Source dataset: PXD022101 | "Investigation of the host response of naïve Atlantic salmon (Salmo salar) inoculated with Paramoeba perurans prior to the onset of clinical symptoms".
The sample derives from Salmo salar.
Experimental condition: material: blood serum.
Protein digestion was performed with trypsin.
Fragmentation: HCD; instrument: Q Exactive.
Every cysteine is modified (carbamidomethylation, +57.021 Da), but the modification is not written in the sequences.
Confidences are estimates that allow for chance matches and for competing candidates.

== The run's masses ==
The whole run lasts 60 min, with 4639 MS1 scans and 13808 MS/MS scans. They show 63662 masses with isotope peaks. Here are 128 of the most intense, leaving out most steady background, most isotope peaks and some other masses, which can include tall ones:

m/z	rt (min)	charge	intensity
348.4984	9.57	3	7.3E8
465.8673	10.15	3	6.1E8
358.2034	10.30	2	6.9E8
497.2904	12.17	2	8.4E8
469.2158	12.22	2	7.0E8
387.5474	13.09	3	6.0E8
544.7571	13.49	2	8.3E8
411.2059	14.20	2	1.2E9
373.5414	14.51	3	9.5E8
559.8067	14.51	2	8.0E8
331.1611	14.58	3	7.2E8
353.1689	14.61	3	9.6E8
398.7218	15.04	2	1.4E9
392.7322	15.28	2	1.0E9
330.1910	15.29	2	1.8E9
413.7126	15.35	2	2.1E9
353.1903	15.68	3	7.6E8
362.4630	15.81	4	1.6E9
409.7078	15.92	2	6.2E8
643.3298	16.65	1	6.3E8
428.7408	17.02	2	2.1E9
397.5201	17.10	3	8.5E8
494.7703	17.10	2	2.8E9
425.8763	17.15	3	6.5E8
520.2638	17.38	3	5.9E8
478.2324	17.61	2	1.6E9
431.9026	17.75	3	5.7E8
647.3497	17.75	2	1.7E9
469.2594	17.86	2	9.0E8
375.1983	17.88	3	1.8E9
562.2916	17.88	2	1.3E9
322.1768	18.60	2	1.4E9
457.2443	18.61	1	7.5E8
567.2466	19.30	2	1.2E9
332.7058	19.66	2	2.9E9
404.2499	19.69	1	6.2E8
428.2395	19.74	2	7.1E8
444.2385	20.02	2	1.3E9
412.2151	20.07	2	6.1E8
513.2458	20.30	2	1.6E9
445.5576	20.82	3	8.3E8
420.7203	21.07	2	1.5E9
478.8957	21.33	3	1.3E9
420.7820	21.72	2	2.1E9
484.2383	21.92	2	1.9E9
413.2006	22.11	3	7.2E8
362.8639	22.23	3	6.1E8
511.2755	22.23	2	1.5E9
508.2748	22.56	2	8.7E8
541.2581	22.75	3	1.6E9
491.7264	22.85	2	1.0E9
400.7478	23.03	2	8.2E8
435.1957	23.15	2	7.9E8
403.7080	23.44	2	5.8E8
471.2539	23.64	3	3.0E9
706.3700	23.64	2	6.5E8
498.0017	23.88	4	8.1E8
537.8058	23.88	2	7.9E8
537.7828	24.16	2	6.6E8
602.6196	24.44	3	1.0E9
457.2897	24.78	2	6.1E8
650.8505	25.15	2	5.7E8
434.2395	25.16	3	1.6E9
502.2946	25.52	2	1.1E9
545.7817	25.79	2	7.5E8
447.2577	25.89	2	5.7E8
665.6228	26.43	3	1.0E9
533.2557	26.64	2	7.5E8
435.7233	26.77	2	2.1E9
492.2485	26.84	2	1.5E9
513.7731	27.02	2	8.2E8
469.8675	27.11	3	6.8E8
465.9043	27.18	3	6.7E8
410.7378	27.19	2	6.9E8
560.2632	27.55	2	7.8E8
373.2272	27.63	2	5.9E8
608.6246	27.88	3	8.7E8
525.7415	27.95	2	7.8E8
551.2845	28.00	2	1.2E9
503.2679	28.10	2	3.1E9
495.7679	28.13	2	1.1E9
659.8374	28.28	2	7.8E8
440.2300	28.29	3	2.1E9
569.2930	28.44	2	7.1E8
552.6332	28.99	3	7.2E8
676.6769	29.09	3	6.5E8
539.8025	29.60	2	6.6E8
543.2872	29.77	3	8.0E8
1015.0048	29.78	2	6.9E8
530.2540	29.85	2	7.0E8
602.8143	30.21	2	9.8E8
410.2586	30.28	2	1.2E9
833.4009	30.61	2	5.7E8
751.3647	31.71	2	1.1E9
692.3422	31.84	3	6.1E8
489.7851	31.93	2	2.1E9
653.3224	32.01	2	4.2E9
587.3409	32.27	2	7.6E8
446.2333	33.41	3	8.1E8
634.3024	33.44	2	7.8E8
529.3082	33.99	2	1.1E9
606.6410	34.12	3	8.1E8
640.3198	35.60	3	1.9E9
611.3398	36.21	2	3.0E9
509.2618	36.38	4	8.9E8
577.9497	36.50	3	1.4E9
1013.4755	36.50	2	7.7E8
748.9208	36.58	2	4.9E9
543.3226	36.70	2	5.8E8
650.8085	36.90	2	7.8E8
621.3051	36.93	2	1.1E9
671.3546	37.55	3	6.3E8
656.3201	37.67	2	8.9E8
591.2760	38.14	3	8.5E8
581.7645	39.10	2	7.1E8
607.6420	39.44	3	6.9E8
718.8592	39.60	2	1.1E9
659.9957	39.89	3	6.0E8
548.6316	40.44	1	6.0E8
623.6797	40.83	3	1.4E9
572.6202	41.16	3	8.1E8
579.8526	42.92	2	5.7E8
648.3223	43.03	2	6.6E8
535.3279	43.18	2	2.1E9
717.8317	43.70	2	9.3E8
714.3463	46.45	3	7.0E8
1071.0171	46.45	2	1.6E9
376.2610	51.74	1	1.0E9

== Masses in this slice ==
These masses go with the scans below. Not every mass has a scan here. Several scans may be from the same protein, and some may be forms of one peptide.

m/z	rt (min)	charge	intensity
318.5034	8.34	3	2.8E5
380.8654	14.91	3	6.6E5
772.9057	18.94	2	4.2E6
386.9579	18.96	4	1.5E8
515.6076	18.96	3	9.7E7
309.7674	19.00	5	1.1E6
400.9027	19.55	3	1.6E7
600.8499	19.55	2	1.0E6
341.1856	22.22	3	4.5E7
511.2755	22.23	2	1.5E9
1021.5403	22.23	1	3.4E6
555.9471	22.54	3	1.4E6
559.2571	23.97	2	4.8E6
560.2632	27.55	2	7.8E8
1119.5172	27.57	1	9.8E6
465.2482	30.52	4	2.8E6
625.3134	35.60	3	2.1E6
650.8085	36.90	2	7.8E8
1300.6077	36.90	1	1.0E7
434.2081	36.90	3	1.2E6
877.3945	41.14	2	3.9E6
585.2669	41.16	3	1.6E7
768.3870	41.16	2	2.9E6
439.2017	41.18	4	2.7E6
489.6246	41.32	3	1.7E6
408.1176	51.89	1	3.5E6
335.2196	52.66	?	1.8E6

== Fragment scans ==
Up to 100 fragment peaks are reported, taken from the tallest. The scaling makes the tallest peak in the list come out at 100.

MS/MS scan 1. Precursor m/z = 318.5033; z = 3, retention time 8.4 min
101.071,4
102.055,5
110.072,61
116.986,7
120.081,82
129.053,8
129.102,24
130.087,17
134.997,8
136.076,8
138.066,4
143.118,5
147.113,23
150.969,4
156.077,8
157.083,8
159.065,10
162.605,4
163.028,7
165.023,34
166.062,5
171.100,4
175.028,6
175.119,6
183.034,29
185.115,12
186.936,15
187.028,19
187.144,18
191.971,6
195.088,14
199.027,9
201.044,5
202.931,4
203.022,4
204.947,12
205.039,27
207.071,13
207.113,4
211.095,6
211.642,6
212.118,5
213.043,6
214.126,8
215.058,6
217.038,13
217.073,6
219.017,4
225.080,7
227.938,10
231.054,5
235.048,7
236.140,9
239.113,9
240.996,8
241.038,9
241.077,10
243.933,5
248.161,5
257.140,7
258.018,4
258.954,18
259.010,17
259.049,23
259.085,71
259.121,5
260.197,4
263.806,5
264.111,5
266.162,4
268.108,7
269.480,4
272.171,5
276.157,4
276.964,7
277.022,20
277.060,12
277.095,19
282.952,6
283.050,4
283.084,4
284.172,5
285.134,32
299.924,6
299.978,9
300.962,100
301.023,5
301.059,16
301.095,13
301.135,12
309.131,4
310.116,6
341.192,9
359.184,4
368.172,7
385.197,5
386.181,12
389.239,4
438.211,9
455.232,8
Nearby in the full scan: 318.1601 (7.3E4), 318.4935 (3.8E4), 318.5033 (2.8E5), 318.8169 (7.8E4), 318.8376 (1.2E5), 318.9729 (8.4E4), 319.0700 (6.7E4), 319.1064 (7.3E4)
Match: FHTINGHK [very strong, 99%]
From: Heterogeneous nuclear ribonucleoprotein A0 (LOC106611976, A0ABM3F9M0)
Fragment matches: H immonium 110.07 | F immonium 120.08 | y1-18 129.10 | y1-17 130.09 | y1 147.11 | y3^2 171.10 | a2 257.14 | y2-18 266.16 | y7^3 269.48 | y2 284.17 | b2 285.13 | internal-NGH 309.13 | y3 341.19 | b3-18 368.17 | b3 386.18 | y4-17 438.21 | y4 455.23

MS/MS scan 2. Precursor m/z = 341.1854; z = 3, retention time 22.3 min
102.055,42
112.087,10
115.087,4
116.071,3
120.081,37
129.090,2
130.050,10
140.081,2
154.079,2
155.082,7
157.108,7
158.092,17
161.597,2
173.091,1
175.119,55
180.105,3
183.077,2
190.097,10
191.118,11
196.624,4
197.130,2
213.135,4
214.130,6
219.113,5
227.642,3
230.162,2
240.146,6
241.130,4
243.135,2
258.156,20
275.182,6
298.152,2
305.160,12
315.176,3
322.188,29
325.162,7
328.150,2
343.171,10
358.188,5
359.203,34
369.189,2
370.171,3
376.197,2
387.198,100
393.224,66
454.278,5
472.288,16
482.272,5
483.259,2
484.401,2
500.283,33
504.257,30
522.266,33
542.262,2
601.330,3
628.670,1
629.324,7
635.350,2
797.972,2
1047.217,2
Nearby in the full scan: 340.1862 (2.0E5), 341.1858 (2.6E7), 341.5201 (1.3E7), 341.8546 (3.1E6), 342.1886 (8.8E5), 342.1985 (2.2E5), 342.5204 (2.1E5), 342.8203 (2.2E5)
Match: RTELEAFR [very strong, 99%]
From: Apolipoprotein A-I (APOA1, B5XBH3)
Fragment matches: E immonium 102.06 | R-17 immonium 112.09 | F immonium 120.08 | y1-18 157.11 | y1-17 158.09 | y2^2 161.60 | y1 175.12 | internal-AF-28 191.12 | internal-AF 219.11 | a2 230.16 | b2-18 240.15 | b2-17 241.13 | internal-EL 243.14 | b2 258.16 | y2-17 305.16 | y2 322.19 | a3 359.20 | b3-18 369.19 | b3-17 370.17 | y3-17 376.20 | b3 387.20 | y3 393.22 | a4 472.29 | b4-18 482.27 | b4-17 483.26 | b4 500.28 | y4-18 504.26 | y4 522.27 | a5 601.33 | b5 629.32 | y5 635.35

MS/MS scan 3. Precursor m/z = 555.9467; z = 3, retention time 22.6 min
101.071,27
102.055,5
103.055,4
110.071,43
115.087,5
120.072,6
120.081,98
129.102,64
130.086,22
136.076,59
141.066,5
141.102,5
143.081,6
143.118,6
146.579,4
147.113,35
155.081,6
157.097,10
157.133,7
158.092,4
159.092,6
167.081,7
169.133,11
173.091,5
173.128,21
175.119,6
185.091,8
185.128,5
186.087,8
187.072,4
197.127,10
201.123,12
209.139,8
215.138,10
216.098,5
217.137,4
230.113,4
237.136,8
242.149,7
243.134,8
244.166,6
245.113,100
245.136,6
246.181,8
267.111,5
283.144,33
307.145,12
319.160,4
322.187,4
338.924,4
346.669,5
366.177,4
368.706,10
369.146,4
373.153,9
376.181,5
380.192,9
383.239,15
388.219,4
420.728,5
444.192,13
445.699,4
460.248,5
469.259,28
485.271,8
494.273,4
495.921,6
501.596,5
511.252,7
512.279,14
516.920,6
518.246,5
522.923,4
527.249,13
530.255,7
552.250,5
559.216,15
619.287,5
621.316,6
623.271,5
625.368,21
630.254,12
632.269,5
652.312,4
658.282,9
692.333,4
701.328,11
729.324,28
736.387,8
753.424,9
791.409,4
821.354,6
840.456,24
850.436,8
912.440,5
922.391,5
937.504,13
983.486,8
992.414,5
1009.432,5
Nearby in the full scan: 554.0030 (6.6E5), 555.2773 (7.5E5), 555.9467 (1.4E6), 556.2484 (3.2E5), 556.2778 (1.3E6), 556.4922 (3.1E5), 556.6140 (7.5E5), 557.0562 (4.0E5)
Match: VPM(ox)QADAPSQLEHVK [very strong, 98%]
From: Apolipoprotein A-I (APOA1, B5XBH3)
Fragment matches: Q immonium 101.07 | E immonium 102.06 | H immonium 110.07 | y1-18 129.10 | y1-17 130.09 | y1 147.11 | a2 169.13 | b2 197.13 | y2 246.18 | internal-EHV 366.18 | y6-17^2 368.71 | internal-PM(ox)Q 373.15 | internal-LEH 380.19 | y3 383.24 | y7^2 420.73 | internal-PM(ox)QA 444.19 | y8-18^2 460.25 | y8^2 469.26 | y4-18 494.27 | y4 512.28 | y14^3 522.92 | internal-PM(ox)QAD 559.22 | y5 625.37 | internal-PM(ox)QADA 630.25 | b6 658.28 | internal-PSQLEH 692.33 | a7 701.33 | b7 729.32 | y6-17 736.39 | y6 753.42 | y7 840.46 | y8 937.50

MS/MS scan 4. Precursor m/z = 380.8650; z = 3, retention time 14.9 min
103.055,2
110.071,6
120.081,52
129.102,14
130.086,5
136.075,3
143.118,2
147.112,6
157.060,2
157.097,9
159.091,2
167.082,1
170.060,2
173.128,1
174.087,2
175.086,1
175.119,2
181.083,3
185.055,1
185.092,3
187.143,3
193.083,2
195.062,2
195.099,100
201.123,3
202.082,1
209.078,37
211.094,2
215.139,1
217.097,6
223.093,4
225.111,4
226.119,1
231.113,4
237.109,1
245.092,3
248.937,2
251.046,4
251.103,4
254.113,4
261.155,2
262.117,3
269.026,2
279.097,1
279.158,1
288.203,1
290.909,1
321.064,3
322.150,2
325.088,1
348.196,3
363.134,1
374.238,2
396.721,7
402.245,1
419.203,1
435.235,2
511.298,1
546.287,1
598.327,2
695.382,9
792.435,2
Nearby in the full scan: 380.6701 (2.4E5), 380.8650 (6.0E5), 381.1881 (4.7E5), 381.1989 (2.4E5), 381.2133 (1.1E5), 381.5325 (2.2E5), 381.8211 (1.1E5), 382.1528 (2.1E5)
Match: FNSPPSHINK [very strong, 99%]
From: Uncharacterized protein zgc:193726 isoform X1 (zgc:193726, A0A1S3N003)
Fragment matches: H immonium 110.07 | F immonium 120.08 | y1-18 129.10 | y1-17 130.09 | y1 147.11 | b2-17 245.09 | y2 261.16 | b2 262.12 | internal-PSH 322.15 | y6^2 348.20 | y3 374.24 | y7^2 396.72 | internal-PPSH 419.20 | internal-PSHI 435.24 | y4 511.30 | y5 598.33 | y6 695.38 | y7 792.44

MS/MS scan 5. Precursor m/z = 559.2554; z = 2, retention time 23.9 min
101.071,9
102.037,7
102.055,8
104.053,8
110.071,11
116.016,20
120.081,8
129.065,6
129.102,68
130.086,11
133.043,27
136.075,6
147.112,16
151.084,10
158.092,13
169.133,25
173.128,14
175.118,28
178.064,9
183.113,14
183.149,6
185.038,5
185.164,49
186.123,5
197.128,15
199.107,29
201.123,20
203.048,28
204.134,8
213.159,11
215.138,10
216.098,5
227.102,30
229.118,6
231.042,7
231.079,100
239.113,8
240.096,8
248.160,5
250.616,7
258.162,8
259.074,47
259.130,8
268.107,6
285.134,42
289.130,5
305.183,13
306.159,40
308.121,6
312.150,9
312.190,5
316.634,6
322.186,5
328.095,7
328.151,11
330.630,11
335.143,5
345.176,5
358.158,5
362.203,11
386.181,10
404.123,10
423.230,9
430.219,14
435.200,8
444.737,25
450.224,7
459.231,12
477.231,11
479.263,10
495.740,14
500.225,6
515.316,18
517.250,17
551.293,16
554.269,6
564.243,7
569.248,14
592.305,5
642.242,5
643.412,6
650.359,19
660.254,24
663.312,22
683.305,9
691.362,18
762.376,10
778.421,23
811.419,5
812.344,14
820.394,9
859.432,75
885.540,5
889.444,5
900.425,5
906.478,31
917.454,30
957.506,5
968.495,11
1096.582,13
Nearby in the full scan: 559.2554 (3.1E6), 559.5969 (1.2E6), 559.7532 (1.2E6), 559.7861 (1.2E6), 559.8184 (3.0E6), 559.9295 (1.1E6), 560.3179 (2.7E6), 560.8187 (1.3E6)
Match: M(ox)E(-h2o)PVVEEMR [strong, 90%]
From: Apolipoprotein A-I (APOA1, B5XBH3)
Fragment matches: E immonium 102.06 | M immonium 104.05 | y1-17 158.09 | y1 175.12 | a2 231.08 | b2 259.07 | y2-17 289.13 | y2 306.16 | internal-VEE 358.16 | y7^2 430.22 | y3 435.20 | y4 564.24 | y5 663.31 | b6 683.31 | y6 762.38 | b7 812.34 | y7 859.43

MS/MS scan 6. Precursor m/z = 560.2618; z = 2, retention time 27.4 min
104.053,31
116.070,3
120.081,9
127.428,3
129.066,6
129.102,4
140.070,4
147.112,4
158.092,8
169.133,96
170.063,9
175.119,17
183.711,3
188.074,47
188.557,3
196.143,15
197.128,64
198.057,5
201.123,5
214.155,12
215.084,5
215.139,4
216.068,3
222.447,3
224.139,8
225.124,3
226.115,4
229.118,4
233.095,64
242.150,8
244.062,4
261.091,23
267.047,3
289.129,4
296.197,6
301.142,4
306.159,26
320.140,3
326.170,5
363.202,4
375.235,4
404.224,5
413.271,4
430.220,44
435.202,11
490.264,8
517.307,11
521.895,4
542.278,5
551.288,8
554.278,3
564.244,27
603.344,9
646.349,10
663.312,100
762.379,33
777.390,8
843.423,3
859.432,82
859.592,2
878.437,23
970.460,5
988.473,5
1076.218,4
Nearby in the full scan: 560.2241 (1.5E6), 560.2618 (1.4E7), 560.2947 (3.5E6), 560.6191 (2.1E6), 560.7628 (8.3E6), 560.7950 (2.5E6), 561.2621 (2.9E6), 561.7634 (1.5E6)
Against scan 5, the neutral mass is about 2.01 Da heavier. The peaks in common include that scan's y1, y2, y3, y4, y5, y6, y7 and y7^2. Moved by the same mass: that scan's b2 to 261.09.
Match: MEPVVEEMR [very strong, 99%]
From: Apolipoprotein A-I (APOA1, B5XBH3)
Fragment matches: M immonium 104.05 | y1-17 158.09 | internal-PV-28 169.13 | y1 175.12 | internal-PV 197.13 | internal-VE-28 201.12 | internal-VE 229.12 | a2 233.10 | b2 261.09 | y2-17 289.13 | internal-PVV 296.20 | y2 306.16 | internal-EPV 326.17 | y7^2 430.22 | y3 435.20 | internal-PVVEE 554.28 | y4 564.24 | y5 663.31 | y6 762.38 | y7 859.43 | y8-18 970.46 | y8 988.47

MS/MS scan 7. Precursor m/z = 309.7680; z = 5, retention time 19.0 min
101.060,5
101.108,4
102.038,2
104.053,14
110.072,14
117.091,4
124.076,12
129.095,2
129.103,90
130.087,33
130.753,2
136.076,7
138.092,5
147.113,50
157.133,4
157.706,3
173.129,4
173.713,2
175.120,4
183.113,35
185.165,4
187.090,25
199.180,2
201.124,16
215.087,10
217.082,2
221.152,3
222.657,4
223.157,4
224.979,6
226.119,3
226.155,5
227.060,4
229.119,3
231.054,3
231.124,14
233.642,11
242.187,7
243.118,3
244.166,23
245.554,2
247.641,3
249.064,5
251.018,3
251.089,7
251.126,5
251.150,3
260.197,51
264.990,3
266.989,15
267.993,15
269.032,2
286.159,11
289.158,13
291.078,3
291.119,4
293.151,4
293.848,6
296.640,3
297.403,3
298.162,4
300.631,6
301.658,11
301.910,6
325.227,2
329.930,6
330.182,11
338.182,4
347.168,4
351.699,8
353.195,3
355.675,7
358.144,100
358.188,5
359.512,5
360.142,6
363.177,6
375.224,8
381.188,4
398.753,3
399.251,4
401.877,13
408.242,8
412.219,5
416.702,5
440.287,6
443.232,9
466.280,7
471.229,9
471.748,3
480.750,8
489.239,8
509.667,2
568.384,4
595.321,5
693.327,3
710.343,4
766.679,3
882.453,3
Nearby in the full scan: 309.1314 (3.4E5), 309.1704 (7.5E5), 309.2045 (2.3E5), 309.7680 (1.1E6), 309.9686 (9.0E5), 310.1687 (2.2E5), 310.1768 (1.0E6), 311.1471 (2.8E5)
Match: EVLDKHIDEYRK [very strong, 99%]
From: Apolipoprotein A-I (APOA1, B5XBH3)
Fragment matches: K immonium 101.11 | H immonium 110.07 | y1-18 129.10 | y1-17 130.09 | Y immonium 136.08 | y1 147.11 | a2 201.12 | b2 229.12 | y3^2 233.64 | y4-18^2 289.16 | y4^2 298.16 | y5-17^2 347.17 | y5^2 355.68 | internal-DKH 381.19 | y9^3 401.88 | y6^2 412.22 | y3 466.28 | y7-18^2 471.75 | y7^2 480.75 | y4 595.32 | y5-17 693.33 | y5 710.34

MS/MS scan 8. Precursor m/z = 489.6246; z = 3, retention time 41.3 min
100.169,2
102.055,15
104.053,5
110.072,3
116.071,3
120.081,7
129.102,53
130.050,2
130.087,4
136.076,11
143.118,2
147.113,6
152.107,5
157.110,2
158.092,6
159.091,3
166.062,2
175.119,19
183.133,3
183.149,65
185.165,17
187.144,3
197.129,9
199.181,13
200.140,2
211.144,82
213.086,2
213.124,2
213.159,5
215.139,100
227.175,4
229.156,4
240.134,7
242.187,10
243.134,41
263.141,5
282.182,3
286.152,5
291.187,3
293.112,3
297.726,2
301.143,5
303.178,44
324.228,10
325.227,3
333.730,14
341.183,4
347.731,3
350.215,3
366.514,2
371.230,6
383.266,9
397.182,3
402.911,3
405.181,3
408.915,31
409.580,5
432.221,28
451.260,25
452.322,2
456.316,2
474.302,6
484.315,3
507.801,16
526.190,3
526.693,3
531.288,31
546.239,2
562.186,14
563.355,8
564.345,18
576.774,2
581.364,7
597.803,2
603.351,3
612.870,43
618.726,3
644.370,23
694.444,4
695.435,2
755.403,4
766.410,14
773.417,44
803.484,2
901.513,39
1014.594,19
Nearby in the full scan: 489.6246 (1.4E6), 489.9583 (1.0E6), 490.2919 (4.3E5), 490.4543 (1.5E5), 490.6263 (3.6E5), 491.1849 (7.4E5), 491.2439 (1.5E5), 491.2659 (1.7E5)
Match: LEPLIKEIVEQR [very strong, 99%]
From: Apolipoprotein A-I (APOA1, B5XBH3)
Fragment matches: E immonium 102.06 | y1-18 157.11 | y1-17 158.09 | y1 175.12 | internal-PL-28 183.15 | internal-IV-28 185.17 | internal-LI-28 199.18 | internal-PL 211.14 | internal-IV 213.16 | a2 215.14 | internal-LI 227.18 | internal-IK 242.19 | b2 243.13 | y2-17 286.15 | y2 303.18 | internal-PLI 324.23 | b6^2 347.73 | internal-IKE 371.23 | y10^3 408.92 | y3 432.22 | y7^2 451.26 | internal-PLIK 452.32 | internal-LIKE 484.32 | y8^2 507.80 | y4 531.29 | y9^2 564.35 | internal-PLIKE 581.36 | y10^2 612.87 | y5 644.37 | b6 694.44 | y6-18 755.40 | y6 773.42 | y7 901.51 | y8 1014.59

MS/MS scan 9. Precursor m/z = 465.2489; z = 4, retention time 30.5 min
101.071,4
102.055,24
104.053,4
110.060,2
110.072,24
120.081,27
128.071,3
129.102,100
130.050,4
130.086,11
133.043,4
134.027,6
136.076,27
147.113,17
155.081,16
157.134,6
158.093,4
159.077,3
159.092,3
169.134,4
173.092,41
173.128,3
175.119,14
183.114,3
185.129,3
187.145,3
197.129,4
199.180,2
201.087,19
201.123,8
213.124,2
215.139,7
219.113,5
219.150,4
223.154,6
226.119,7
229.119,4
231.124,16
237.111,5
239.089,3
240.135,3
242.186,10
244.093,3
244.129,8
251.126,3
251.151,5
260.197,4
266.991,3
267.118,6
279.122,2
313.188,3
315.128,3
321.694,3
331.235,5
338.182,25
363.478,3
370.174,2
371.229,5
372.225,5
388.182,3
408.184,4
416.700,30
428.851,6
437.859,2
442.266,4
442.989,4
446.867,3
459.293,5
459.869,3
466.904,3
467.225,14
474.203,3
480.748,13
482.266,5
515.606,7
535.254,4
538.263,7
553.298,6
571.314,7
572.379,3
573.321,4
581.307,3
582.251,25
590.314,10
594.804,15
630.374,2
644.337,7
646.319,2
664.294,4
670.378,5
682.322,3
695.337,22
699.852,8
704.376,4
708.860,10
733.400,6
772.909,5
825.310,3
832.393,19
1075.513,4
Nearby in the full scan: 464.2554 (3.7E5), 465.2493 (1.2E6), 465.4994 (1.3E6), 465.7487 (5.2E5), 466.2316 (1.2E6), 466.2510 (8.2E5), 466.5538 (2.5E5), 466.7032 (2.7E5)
Match: AELKEVLDKHIDEYR [very strong, 99%]
From: Apolipoprotein A-I (APOA1, B5XBH3)
Fragment matches: E immonium 102.06 | H immonium 110.07 | Y immonium 136.08 | y1-17 158.09 | a2 173.09 | y1 175.12 | b2 201.09 | internal-EV-28 201.12 | b4-17^2 213.12 | internal-HI-28 223.15 | internal-EV 229.12 | internal-LK 242.19 | internal-DK 244.13 | internal-HI 251.15 | y2 338.18 | internal-ELK 371.23 | y6-17^2 408.18 | y6^2 416.70 | b4 442.27 | y3 467.23 | y7^2 480.75 | y12^3 515.61 | y8^2 538.26 | y13^3 553.30 | b5 571.31 | b10-18^2 573.32 | y4 582.25 | y9^2 594.80 | y10^2 644.34 | b6 670.38 | y5 695.34 | y11-18^2 699.85 | y11^2 708.86 | y12^2 772.91 | y6 832.39 | y8 1075.51

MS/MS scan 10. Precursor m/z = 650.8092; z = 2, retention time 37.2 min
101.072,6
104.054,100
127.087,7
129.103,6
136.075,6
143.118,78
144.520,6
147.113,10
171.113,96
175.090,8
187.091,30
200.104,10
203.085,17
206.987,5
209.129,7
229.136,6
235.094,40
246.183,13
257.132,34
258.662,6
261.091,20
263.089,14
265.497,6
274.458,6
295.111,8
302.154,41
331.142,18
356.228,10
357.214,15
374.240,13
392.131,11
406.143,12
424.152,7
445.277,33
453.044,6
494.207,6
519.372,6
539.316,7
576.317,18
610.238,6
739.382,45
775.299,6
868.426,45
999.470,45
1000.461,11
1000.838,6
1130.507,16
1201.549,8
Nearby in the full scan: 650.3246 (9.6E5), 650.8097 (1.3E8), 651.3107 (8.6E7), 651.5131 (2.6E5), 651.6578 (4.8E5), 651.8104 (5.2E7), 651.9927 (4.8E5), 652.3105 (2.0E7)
Match: VAMMEYMAQVK [very strong, 99%]
From: Apolipoprotein A-I (APOA1, B5XBH3)
Fragment matches: Q immonium 101.07 | M immonium 104.05 | y1-18 129.10 | Y immonium 136.08 | a2 143.12 | y1 147.11 | b2 171.11 | internal-AM-28 175.09 | internal-AQ 200.10 | internal-AM 203.09 | internal-MM-28 235.09 | y2 246.18 | internal-ME 261.09 | internal-MM 263.09 | internal-YM 295.11 | b3 302.15 | internal-MAQ 331.14 | y3-18 356.23 | y3-17 357.21 | y3 374.24 | internal-MME 392.13 | internal-MEY-18 406.14 | internal-MEY 424.15 | y4 445.28 | internal-YMAQ 494.21 | y5 576.32 | y6 739.38 | y7 868.43 | y8 999.47 | y9 1130.51 | y10 1201.55

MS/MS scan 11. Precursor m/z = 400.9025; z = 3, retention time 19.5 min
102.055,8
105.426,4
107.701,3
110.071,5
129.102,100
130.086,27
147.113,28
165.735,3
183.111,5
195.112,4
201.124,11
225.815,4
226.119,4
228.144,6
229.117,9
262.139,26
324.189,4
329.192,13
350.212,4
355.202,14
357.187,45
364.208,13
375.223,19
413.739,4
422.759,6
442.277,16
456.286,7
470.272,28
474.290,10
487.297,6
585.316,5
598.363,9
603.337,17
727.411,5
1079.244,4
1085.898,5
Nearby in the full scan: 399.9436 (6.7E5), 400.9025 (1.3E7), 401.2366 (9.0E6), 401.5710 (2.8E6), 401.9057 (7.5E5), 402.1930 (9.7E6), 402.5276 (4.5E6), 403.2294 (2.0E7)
Match: RAELKEVLDK [very strong, 99%]
From: Apolipoprotein A-I (APOA1, B5XBH3)
Fragment matches: E immonium 102.06 | y1-18 129.10 | y1-17 130.09 | y1 147.11 | internal-EV-28 201.12 | b2 228.14 | internal-EV 229.12 | y2 262.14 | a3 329.19 | b6-18^2 355.20 | b3 357.19 | b6^2 364.21 | y3 375.22 | b7^2 413.74 | y7^2 422.76 | a4 442.28 | y4-18 456.29 | b4 470.27 | y4 474.29 | y5-18 585.32 | b5 598.36 | y5 603.34 | b6 727.41

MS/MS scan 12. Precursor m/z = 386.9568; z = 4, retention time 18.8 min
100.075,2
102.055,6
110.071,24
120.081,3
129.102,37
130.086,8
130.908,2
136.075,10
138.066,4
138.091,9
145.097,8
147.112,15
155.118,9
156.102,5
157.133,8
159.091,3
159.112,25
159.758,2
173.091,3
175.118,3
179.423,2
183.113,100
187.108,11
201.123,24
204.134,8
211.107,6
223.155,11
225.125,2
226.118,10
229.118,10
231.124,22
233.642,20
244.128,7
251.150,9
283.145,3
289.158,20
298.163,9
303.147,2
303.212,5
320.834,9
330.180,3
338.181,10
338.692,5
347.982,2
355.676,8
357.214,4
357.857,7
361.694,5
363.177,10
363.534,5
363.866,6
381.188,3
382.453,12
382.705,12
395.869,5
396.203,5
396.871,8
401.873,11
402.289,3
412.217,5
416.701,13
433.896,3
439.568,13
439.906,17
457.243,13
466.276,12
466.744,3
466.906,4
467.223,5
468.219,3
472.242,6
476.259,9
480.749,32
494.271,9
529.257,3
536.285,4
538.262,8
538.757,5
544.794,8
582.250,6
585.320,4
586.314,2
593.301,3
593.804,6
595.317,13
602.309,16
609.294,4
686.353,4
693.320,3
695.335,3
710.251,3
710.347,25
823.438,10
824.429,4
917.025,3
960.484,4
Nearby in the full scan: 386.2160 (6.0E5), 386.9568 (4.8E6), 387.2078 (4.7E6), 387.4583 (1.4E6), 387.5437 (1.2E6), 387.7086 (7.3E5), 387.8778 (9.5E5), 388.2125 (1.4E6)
The same neutral mass as scan 7, in a different charge state and at about the same time. Shared peaks include scan 7's y3^2, y4, y4^2, y5, y5^2, y6^2, y7^2 and y9^3.
Match: EVLDKHIDEYRK [very strong, 99%]
From: Apolipoprotein A-I (APOA1, B5XBH3)
Fragment matches: a1 102.06 | H immonium 110.07 | y1-18 129.10 | y1-17 130.09 | Y immonium 136.08 | y1 147.11 | a2 201.12 | b2-18 211.11 | internal-HI-28 223.16 | y3-17^2 225.13 | b2 229.12 | y3^2 233.64 | internal-DK 244.13 | internal-HI 251.15 | y4-18^2 289.16 | y4^2 298.16 | y2 303.21 | y7^3 320.83 | y5^2 355.68 | internal-LDK 357.21 | b6^2 361.69 | y8^3 363.53 | y8^3 isotope 363.87 | internal-DKH 381.19 | p-18^4 382.45 | p-17^4 382.71 | y9^3 401.87 | y6^2 412.22 | y10^3 439.57 | y10^3 isotope 439.91 | y3 466.28 | b8-18^2 466.74 | b11^3 466.91 | y7^2 480.75 | internal-LDKH 494.27 | y8-17^2 536.29 | y8^2 544.79 | b5 585.32 | y9-18^2 593.30 | y4 595.32 | y9^2 602.31 | y5-17 693.32 | y5 710.35 | y6 823.44 | y7 960.48

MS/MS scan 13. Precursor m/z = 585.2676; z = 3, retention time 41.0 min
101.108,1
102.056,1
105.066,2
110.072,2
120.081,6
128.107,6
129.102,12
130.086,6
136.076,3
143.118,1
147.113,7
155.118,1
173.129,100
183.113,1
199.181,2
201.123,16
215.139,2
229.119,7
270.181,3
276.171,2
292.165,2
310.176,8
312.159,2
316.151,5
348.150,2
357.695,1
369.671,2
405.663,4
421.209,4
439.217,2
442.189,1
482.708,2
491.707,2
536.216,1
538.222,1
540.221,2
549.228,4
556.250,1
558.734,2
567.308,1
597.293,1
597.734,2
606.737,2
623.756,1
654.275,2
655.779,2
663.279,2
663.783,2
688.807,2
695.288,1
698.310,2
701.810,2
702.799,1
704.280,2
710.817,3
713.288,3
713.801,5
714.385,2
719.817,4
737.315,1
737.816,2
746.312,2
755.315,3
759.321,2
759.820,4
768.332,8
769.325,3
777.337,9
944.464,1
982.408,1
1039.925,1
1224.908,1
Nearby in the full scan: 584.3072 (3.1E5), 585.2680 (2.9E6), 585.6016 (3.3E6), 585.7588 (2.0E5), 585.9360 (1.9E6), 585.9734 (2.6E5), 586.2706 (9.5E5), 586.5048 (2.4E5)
Match: SIDLLDDTEFKEYK with a potassium ion in place of a proton (+37.956 Da) (unlocalised) [strong, 90%]
From: Apolipoprotein A-I (APOA1, B5XBH3)
Fragment matches: K immonium 101.11 | E immonium 102.06 | F immonium 120.08 | y1-18 129.10 | y1-17 130.09 | Y immonium 136.08 | y1 147.11 | a2 173.13 | b2-18 183.11 | b2 201.12 | internal-ID 229.12 | internal-FK 276.17 | y2-18 292.17 | y2 310.18 | b3 316.15 | y5^2 357.70 | y3-18 421.21 | y3 439.22 | y4 567.31 | y9-18^2 597.73 | y9^2 606.74 | y10-18^2 654.28 | y10^2 663.28 | y10^2 isotope 663.78 | b6 695.29 | y11-18^2 710.82 | b12-18^2 713.80 | y5 714.39 | y11^2 719.82 | y12-18^2 768.33 | y12^2 777.34 | y7 944.46

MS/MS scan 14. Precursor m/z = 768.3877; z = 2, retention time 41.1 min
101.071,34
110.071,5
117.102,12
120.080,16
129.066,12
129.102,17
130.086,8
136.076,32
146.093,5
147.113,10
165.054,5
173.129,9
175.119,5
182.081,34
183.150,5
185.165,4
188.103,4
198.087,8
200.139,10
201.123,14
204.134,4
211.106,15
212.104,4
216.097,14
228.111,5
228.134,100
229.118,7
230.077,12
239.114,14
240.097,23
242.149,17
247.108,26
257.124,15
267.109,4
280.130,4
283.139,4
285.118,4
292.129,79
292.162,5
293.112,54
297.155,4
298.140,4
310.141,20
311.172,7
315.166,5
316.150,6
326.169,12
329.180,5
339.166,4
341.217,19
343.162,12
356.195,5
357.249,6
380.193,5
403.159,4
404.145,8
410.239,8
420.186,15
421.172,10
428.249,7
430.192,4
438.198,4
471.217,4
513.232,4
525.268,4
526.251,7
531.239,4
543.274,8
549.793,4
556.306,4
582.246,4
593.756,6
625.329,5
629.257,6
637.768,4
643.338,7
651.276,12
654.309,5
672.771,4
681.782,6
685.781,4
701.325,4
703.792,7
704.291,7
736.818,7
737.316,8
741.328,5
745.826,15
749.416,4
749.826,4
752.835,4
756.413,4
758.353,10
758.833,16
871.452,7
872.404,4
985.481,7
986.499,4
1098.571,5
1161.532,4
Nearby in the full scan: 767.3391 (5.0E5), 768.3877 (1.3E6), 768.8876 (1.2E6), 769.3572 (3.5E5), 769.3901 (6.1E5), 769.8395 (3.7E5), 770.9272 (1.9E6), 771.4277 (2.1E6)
Match: VQLSQSLDNLQQY [very strong, 99%]
From: Apolipoprotein A-I (APOA1, B5XBH3)
Fragment matches: Q immonium 101.07 | Y immonium 136.08 | y1 182.08 | a2 200.14 | b2-17 211.11 | b2 228.13 | y2-18 292.13 | y2-17 293.11 | internal-SLD-18 298.14 | y2 310.14 | internal-QLS-18 311.17 | internal-SLD 316.15 | internal-QLS 329.18 | b3 341.22 | internal-LDN 343.16 | internal-NLQ 356.20 | b4-18 410.24 | y3-18 420.19 | y3-17 421.17 | b4 428.25 | internal-SLDN 430.19 | y3 438.20 | internal-DNLQ 471.22 | b5 556.31 | b6-18 625.33 | b6 643.34 | b7 756.41 | b8 871.45 | b9 985.48 | b10 1098.57

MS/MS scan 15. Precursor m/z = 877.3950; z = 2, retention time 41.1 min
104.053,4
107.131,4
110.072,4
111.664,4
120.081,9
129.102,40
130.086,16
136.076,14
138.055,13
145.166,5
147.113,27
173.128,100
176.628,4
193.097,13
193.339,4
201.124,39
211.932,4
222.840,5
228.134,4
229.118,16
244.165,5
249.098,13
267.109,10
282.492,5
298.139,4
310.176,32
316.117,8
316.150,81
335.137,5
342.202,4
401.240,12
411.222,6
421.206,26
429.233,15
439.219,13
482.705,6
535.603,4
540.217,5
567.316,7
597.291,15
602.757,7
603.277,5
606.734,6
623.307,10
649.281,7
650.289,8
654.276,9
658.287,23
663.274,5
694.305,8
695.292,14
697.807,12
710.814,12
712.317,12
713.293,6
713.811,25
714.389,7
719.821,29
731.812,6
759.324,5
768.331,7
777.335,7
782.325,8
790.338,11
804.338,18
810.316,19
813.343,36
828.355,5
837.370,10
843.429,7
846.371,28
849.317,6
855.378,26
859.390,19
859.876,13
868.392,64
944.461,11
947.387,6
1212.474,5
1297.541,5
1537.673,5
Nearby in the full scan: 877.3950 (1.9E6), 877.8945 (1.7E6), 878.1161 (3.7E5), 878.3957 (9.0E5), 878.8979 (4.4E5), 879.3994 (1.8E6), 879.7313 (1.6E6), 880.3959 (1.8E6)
Same neutral mass as scan 13, in a different charge state and at about the same time. A modification may sit on another residue here, which would move the fragments between the two sites. The peaks in common include scan 13's y3, y4, y5, y7, y9^2, y10^2, y11^2 and y12^2.
Match: SIDLLDDTEFKEYK, carrying a calcium ion in place of two protons (+37.947 Da) at an undetermined site [strong, 90%]
From: Apolipoprotein A-I (APOA1, B5XBH3)
Fragment matches: F immonium 120.08 | y1-18 129.10 | y1-17 130.09 | Y immonium 136.08 | y1 147.11 | a2 173.13 | b2 201.12 | internal-ID 229.12 | b3-18 298.14 | y2 310.18 | b3 316.15 | internal-IDL 342.20 | a4 401.24 | b4-18 411.22 | y3-18 421.21 | b4 429.23 | y3 439.22 | y4 567.32 | y9^2 606.73 | b11-18^2 649.28 | y10-18^2 654.28 | b11^2 658.29 | y10^2 663.27 | b6 695.29 | y11-18^2 710.81 | b12-18^2 713.81 | y5 714.39 | y11^2 719.82 | y12-18^2 768.33 | y12^2 777.34 | a7 782.33 | b13^2 804.34 | b7 810.32 | y6 843.43 | p-18^2 868.39 | y7 944.46 | y9 1212.47 | b11-18 1297.54

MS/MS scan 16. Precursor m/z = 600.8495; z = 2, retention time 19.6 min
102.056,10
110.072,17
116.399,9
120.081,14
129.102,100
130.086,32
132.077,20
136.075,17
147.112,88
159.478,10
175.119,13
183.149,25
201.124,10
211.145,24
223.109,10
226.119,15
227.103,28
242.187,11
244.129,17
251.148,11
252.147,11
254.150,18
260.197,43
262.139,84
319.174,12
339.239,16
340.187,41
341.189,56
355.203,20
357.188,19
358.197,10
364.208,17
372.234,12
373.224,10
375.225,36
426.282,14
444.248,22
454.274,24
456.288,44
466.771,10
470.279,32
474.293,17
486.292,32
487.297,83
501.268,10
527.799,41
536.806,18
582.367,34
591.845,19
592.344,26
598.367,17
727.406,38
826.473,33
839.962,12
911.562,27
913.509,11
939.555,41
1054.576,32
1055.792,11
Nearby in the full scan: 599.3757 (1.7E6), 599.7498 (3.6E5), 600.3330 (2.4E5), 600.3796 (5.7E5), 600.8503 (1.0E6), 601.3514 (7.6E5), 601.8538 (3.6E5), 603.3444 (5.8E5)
The same neutral mass as scan 11, at another charge and at about the same time. The peaks in common include scan 11's b4, b5, b6, b6^2, y1, y2, y3 and y4.
Match: RAELKEVLDK [very strong, 99%]
From: Apolipoprotein A-I (APOA1, B5XBH3)
Fragment matches: E immonium 102.06 | y1-18 129.10 | y1-17 130.09 | y1 147.11 | internal-LK 242.19 | y2-18 244.13 | y2 262.14 | b6-18^2 355.20 | b3 357.19 | y3-17 358.20 | b6^2 364.21 | y3 375.23 | y4-18 456.29 | b4 470.28 | y4 474.29 | b9^2 527.80 | p-18^2 591.85 | p-17^2 592.34 | b5 598.37 | b6 727.41 | b7 826.47 | a8 911.56 | b8 939.56 | b9 1054.58

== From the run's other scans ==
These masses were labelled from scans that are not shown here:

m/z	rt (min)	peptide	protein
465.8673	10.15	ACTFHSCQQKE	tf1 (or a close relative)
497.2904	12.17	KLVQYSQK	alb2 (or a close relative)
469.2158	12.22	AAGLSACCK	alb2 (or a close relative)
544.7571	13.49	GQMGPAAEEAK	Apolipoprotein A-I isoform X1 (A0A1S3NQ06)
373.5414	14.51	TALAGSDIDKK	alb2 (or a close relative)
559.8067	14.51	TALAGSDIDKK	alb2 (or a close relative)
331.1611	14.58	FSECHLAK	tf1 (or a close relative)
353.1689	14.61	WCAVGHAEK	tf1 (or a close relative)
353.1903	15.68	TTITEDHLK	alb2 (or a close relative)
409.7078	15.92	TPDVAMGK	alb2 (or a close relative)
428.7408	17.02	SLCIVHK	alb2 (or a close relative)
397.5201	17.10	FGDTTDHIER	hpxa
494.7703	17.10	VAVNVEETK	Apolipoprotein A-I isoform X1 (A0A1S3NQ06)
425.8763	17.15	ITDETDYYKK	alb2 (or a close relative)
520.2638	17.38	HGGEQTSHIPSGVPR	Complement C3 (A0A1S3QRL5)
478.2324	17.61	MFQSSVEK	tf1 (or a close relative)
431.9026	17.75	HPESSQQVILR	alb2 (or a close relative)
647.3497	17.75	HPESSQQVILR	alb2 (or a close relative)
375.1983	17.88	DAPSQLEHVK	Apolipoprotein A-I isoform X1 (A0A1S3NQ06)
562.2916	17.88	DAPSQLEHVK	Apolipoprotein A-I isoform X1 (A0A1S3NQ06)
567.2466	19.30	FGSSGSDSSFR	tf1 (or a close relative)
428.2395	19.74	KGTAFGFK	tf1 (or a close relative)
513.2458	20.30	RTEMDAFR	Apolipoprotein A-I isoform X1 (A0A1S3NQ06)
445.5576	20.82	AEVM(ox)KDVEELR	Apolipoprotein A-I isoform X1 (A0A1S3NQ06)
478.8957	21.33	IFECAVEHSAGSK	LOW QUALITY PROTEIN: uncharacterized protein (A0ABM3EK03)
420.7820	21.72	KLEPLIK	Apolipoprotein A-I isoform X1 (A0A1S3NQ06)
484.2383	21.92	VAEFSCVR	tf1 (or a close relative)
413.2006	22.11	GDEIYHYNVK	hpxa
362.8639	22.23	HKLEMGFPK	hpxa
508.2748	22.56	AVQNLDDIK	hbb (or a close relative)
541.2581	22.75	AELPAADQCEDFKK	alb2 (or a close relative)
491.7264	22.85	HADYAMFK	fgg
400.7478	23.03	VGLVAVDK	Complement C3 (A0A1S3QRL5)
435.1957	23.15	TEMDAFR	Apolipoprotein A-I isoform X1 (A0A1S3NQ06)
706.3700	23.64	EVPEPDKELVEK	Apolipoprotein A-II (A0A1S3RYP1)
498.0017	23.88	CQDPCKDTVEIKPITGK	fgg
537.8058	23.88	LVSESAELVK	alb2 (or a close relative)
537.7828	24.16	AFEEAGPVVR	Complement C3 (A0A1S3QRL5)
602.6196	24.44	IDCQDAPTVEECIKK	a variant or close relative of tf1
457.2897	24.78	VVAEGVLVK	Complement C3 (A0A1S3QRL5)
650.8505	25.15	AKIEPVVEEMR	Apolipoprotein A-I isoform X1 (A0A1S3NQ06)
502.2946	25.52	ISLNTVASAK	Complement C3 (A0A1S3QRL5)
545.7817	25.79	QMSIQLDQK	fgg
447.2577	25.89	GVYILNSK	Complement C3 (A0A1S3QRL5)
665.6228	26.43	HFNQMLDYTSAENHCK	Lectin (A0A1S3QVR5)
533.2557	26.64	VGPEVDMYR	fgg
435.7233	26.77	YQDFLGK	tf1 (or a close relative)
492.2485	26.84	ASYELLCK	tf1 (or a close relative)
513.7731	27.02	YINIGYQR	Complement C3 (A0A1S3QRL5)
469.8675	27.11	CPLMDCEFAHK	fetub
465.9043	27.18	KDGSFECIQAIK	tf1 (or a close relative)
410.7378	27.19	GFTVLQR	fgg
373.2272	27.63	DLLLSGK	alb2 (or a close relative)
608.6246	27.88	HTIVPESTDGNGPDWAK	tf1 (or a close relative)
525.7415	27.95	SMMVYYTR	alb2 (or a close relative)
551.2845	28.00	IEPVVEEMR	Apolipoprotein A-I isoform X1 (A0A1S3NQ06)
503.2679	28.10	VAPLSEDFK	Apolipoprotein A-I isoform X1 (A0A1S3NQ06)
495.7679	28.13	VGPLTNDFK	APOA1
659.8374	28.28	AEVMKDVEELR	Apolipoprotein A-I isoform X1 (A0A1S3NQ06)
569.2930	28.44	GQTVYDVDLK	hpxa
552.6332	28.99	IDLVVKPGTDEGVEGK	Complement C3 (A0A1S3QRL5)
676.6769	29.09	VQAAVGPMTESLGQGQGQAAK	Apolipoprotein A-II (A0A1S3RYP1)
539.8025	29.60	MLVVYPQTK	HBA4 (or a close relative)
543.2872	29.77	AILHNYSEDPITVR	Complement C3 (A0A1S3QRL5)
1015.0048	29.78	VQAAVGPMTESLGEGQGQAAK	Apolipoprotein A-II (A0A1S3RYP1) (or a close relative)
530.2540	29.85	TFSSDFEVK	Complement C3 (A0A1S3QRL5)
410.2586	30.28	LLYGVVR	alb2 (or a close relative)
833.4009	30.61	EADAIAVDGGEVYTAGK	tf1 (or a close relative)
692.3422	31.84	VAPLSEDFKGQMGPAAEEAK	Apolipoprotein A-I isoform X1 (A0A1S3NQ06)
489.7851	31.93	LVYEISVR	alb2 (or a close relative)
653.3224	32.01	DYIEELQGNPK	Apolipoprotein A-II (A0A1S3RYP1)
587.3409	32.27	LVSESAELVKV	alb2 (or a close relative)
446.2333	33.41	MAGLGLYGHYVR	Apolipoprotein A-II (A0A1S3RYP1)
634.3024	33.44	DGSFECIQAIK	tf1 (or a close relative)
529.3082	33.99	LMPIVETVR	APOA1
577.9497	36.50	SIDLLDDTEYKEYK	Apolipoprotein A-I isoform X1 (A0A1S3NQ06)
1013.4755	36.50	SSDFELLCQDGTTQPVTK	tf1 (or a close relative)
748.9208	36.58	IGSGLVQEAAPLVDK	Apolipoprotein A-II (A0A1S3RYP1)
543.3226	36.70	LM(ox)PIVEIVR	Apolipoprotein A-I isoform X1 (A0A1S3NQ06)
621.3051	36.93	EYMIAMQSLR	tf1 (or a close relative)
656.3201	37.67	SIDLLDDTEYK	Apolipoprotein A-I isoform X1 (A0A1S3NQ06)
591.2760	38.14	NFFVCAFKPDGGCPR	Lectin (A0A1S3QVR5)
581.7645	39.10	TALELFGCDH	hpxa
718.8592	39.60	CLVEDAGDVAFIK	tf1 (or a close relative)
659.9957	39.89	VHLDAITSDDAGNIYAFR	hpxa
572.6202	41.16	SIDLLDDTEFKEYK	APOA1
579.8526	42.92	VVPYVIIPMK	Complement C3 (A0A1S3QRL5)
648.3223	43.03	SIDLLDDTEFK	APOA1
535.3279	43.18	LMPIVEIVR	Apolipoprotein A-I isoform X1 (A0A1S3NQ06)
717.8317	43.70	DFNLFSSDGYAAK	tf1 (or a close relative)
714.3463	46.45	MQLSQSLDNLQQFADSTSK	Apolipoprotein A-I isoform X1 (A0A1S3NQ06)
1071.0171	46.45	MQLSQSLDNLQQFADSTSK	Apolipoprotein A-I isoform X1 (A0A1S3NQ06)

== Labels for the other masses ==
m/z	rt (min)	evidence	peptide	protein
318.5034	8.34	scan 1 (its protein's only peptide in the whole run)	FHTINGHK	Heterogeneous nuclear ribonucleoprotein A0 (A0ABM3F9M0) (rests on one peptide)
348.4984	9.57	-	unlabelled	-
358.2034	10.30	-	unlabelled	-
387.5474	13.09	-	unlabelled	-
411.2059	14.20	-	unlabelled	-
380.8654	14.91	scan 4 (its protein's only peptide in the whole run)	FNSPPSHINK	Uncharacterized protein zgc:193726 isoform X1 (A0A1S3N003) (rests on one peptide)
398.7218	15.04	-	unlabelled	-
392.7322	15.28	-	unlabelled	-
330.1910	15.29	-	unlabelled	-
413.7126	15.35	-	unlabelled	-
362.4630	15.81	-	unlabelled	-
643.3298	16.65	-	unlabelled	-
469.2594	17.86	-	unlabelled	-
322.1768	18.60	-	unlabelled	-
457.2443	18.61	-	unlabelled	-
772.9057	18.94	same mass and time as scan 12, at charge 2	EVLDKHIDEYRK	APOA1
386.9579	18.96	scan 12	EVLDKHIDEYRK	APOA1
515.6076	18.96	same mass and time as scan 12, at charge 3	EVLDKHIDEYRK	APOA1
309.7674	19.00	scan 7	EVLDKHIDEYRK	APOA1
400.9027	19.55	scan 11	RAELKEVLDK	APOA1
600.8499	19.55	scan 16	RAELKEVLDK	APOA1
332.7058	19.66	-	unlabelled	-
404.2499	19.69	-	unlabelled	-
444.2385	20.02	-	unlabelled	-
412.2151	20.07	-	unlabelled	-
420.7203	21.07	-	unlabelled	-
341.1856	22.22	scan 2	RTELEAFR	APOA1
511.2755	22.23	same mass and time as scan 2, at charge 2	RTELEAFR	APOA1
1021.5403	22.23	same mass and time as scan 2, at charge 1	RTELEAFR	APOA1
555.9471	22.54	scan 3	VPM(ox)QADAPSQLEHVK	APOA1
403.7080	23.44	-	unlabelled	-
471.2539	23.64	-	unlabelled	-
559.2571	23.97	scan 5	M(ox)E(-h2o)PVVEEMR	APOA1
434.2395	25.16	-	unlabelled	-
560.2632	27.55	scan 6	MEPVVEEMR	APOA1
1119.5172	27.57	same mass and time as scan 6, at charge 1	MEPVVEEMR	APOA1
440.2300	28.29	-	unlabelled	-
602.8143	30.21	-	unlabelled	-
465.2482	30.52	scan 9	AELKEVLDKHIDEYR	APOA1
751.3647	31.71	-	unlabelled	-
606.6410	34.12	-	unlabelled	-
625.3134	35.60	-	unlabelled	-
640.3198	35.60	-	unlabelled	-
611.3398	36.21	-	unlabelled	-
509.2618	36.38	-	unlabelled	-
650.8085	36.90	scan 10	VAMMEYMAQVK	APOA1
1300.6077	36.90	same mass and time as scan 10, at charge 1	VAMMEYMAQVK	APOA1
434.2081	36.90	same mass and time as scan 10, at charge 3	VAMMEYMAQVK	APOA1
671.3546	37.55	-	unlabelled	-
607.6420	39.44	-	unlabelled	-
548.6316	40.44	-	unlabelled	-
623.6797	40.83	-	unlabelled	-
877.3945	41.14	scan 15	SIDLLDDTEFKEYK + a calcium ion in place of two protons (+37.947 Da) (site open)	APOA1
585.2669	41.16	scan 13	SIDLLDDTEFKEYK and a potassium ion in place of a proton (+37.956 Da), position not fixed by the fragments	APOA1
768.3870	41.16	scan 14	VQLSQSLDNLQQY	APOA1
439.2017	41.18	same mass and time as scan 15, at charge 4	SIDLLDDTEFKEYK plus a calcium ion in place of two protons (+37.947 Da), site not determined	APOA1
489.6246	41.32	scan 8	LEPLIKEIVEQR	APOA1
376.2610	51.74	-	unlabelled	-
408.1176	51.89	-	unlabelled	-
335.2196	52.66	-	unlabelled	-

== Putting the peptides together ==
- Scans 2, 3, 5, 6, 7, 8, 9, 10, 11, 12, 13, 14, 15 and 16: 10 peptides of Apolipoprotein A-I (APOA1, B5XBH3). These scans cover residues 19-44, 50-76, 121-137, 139-158 and 161-169 of its 262 residues.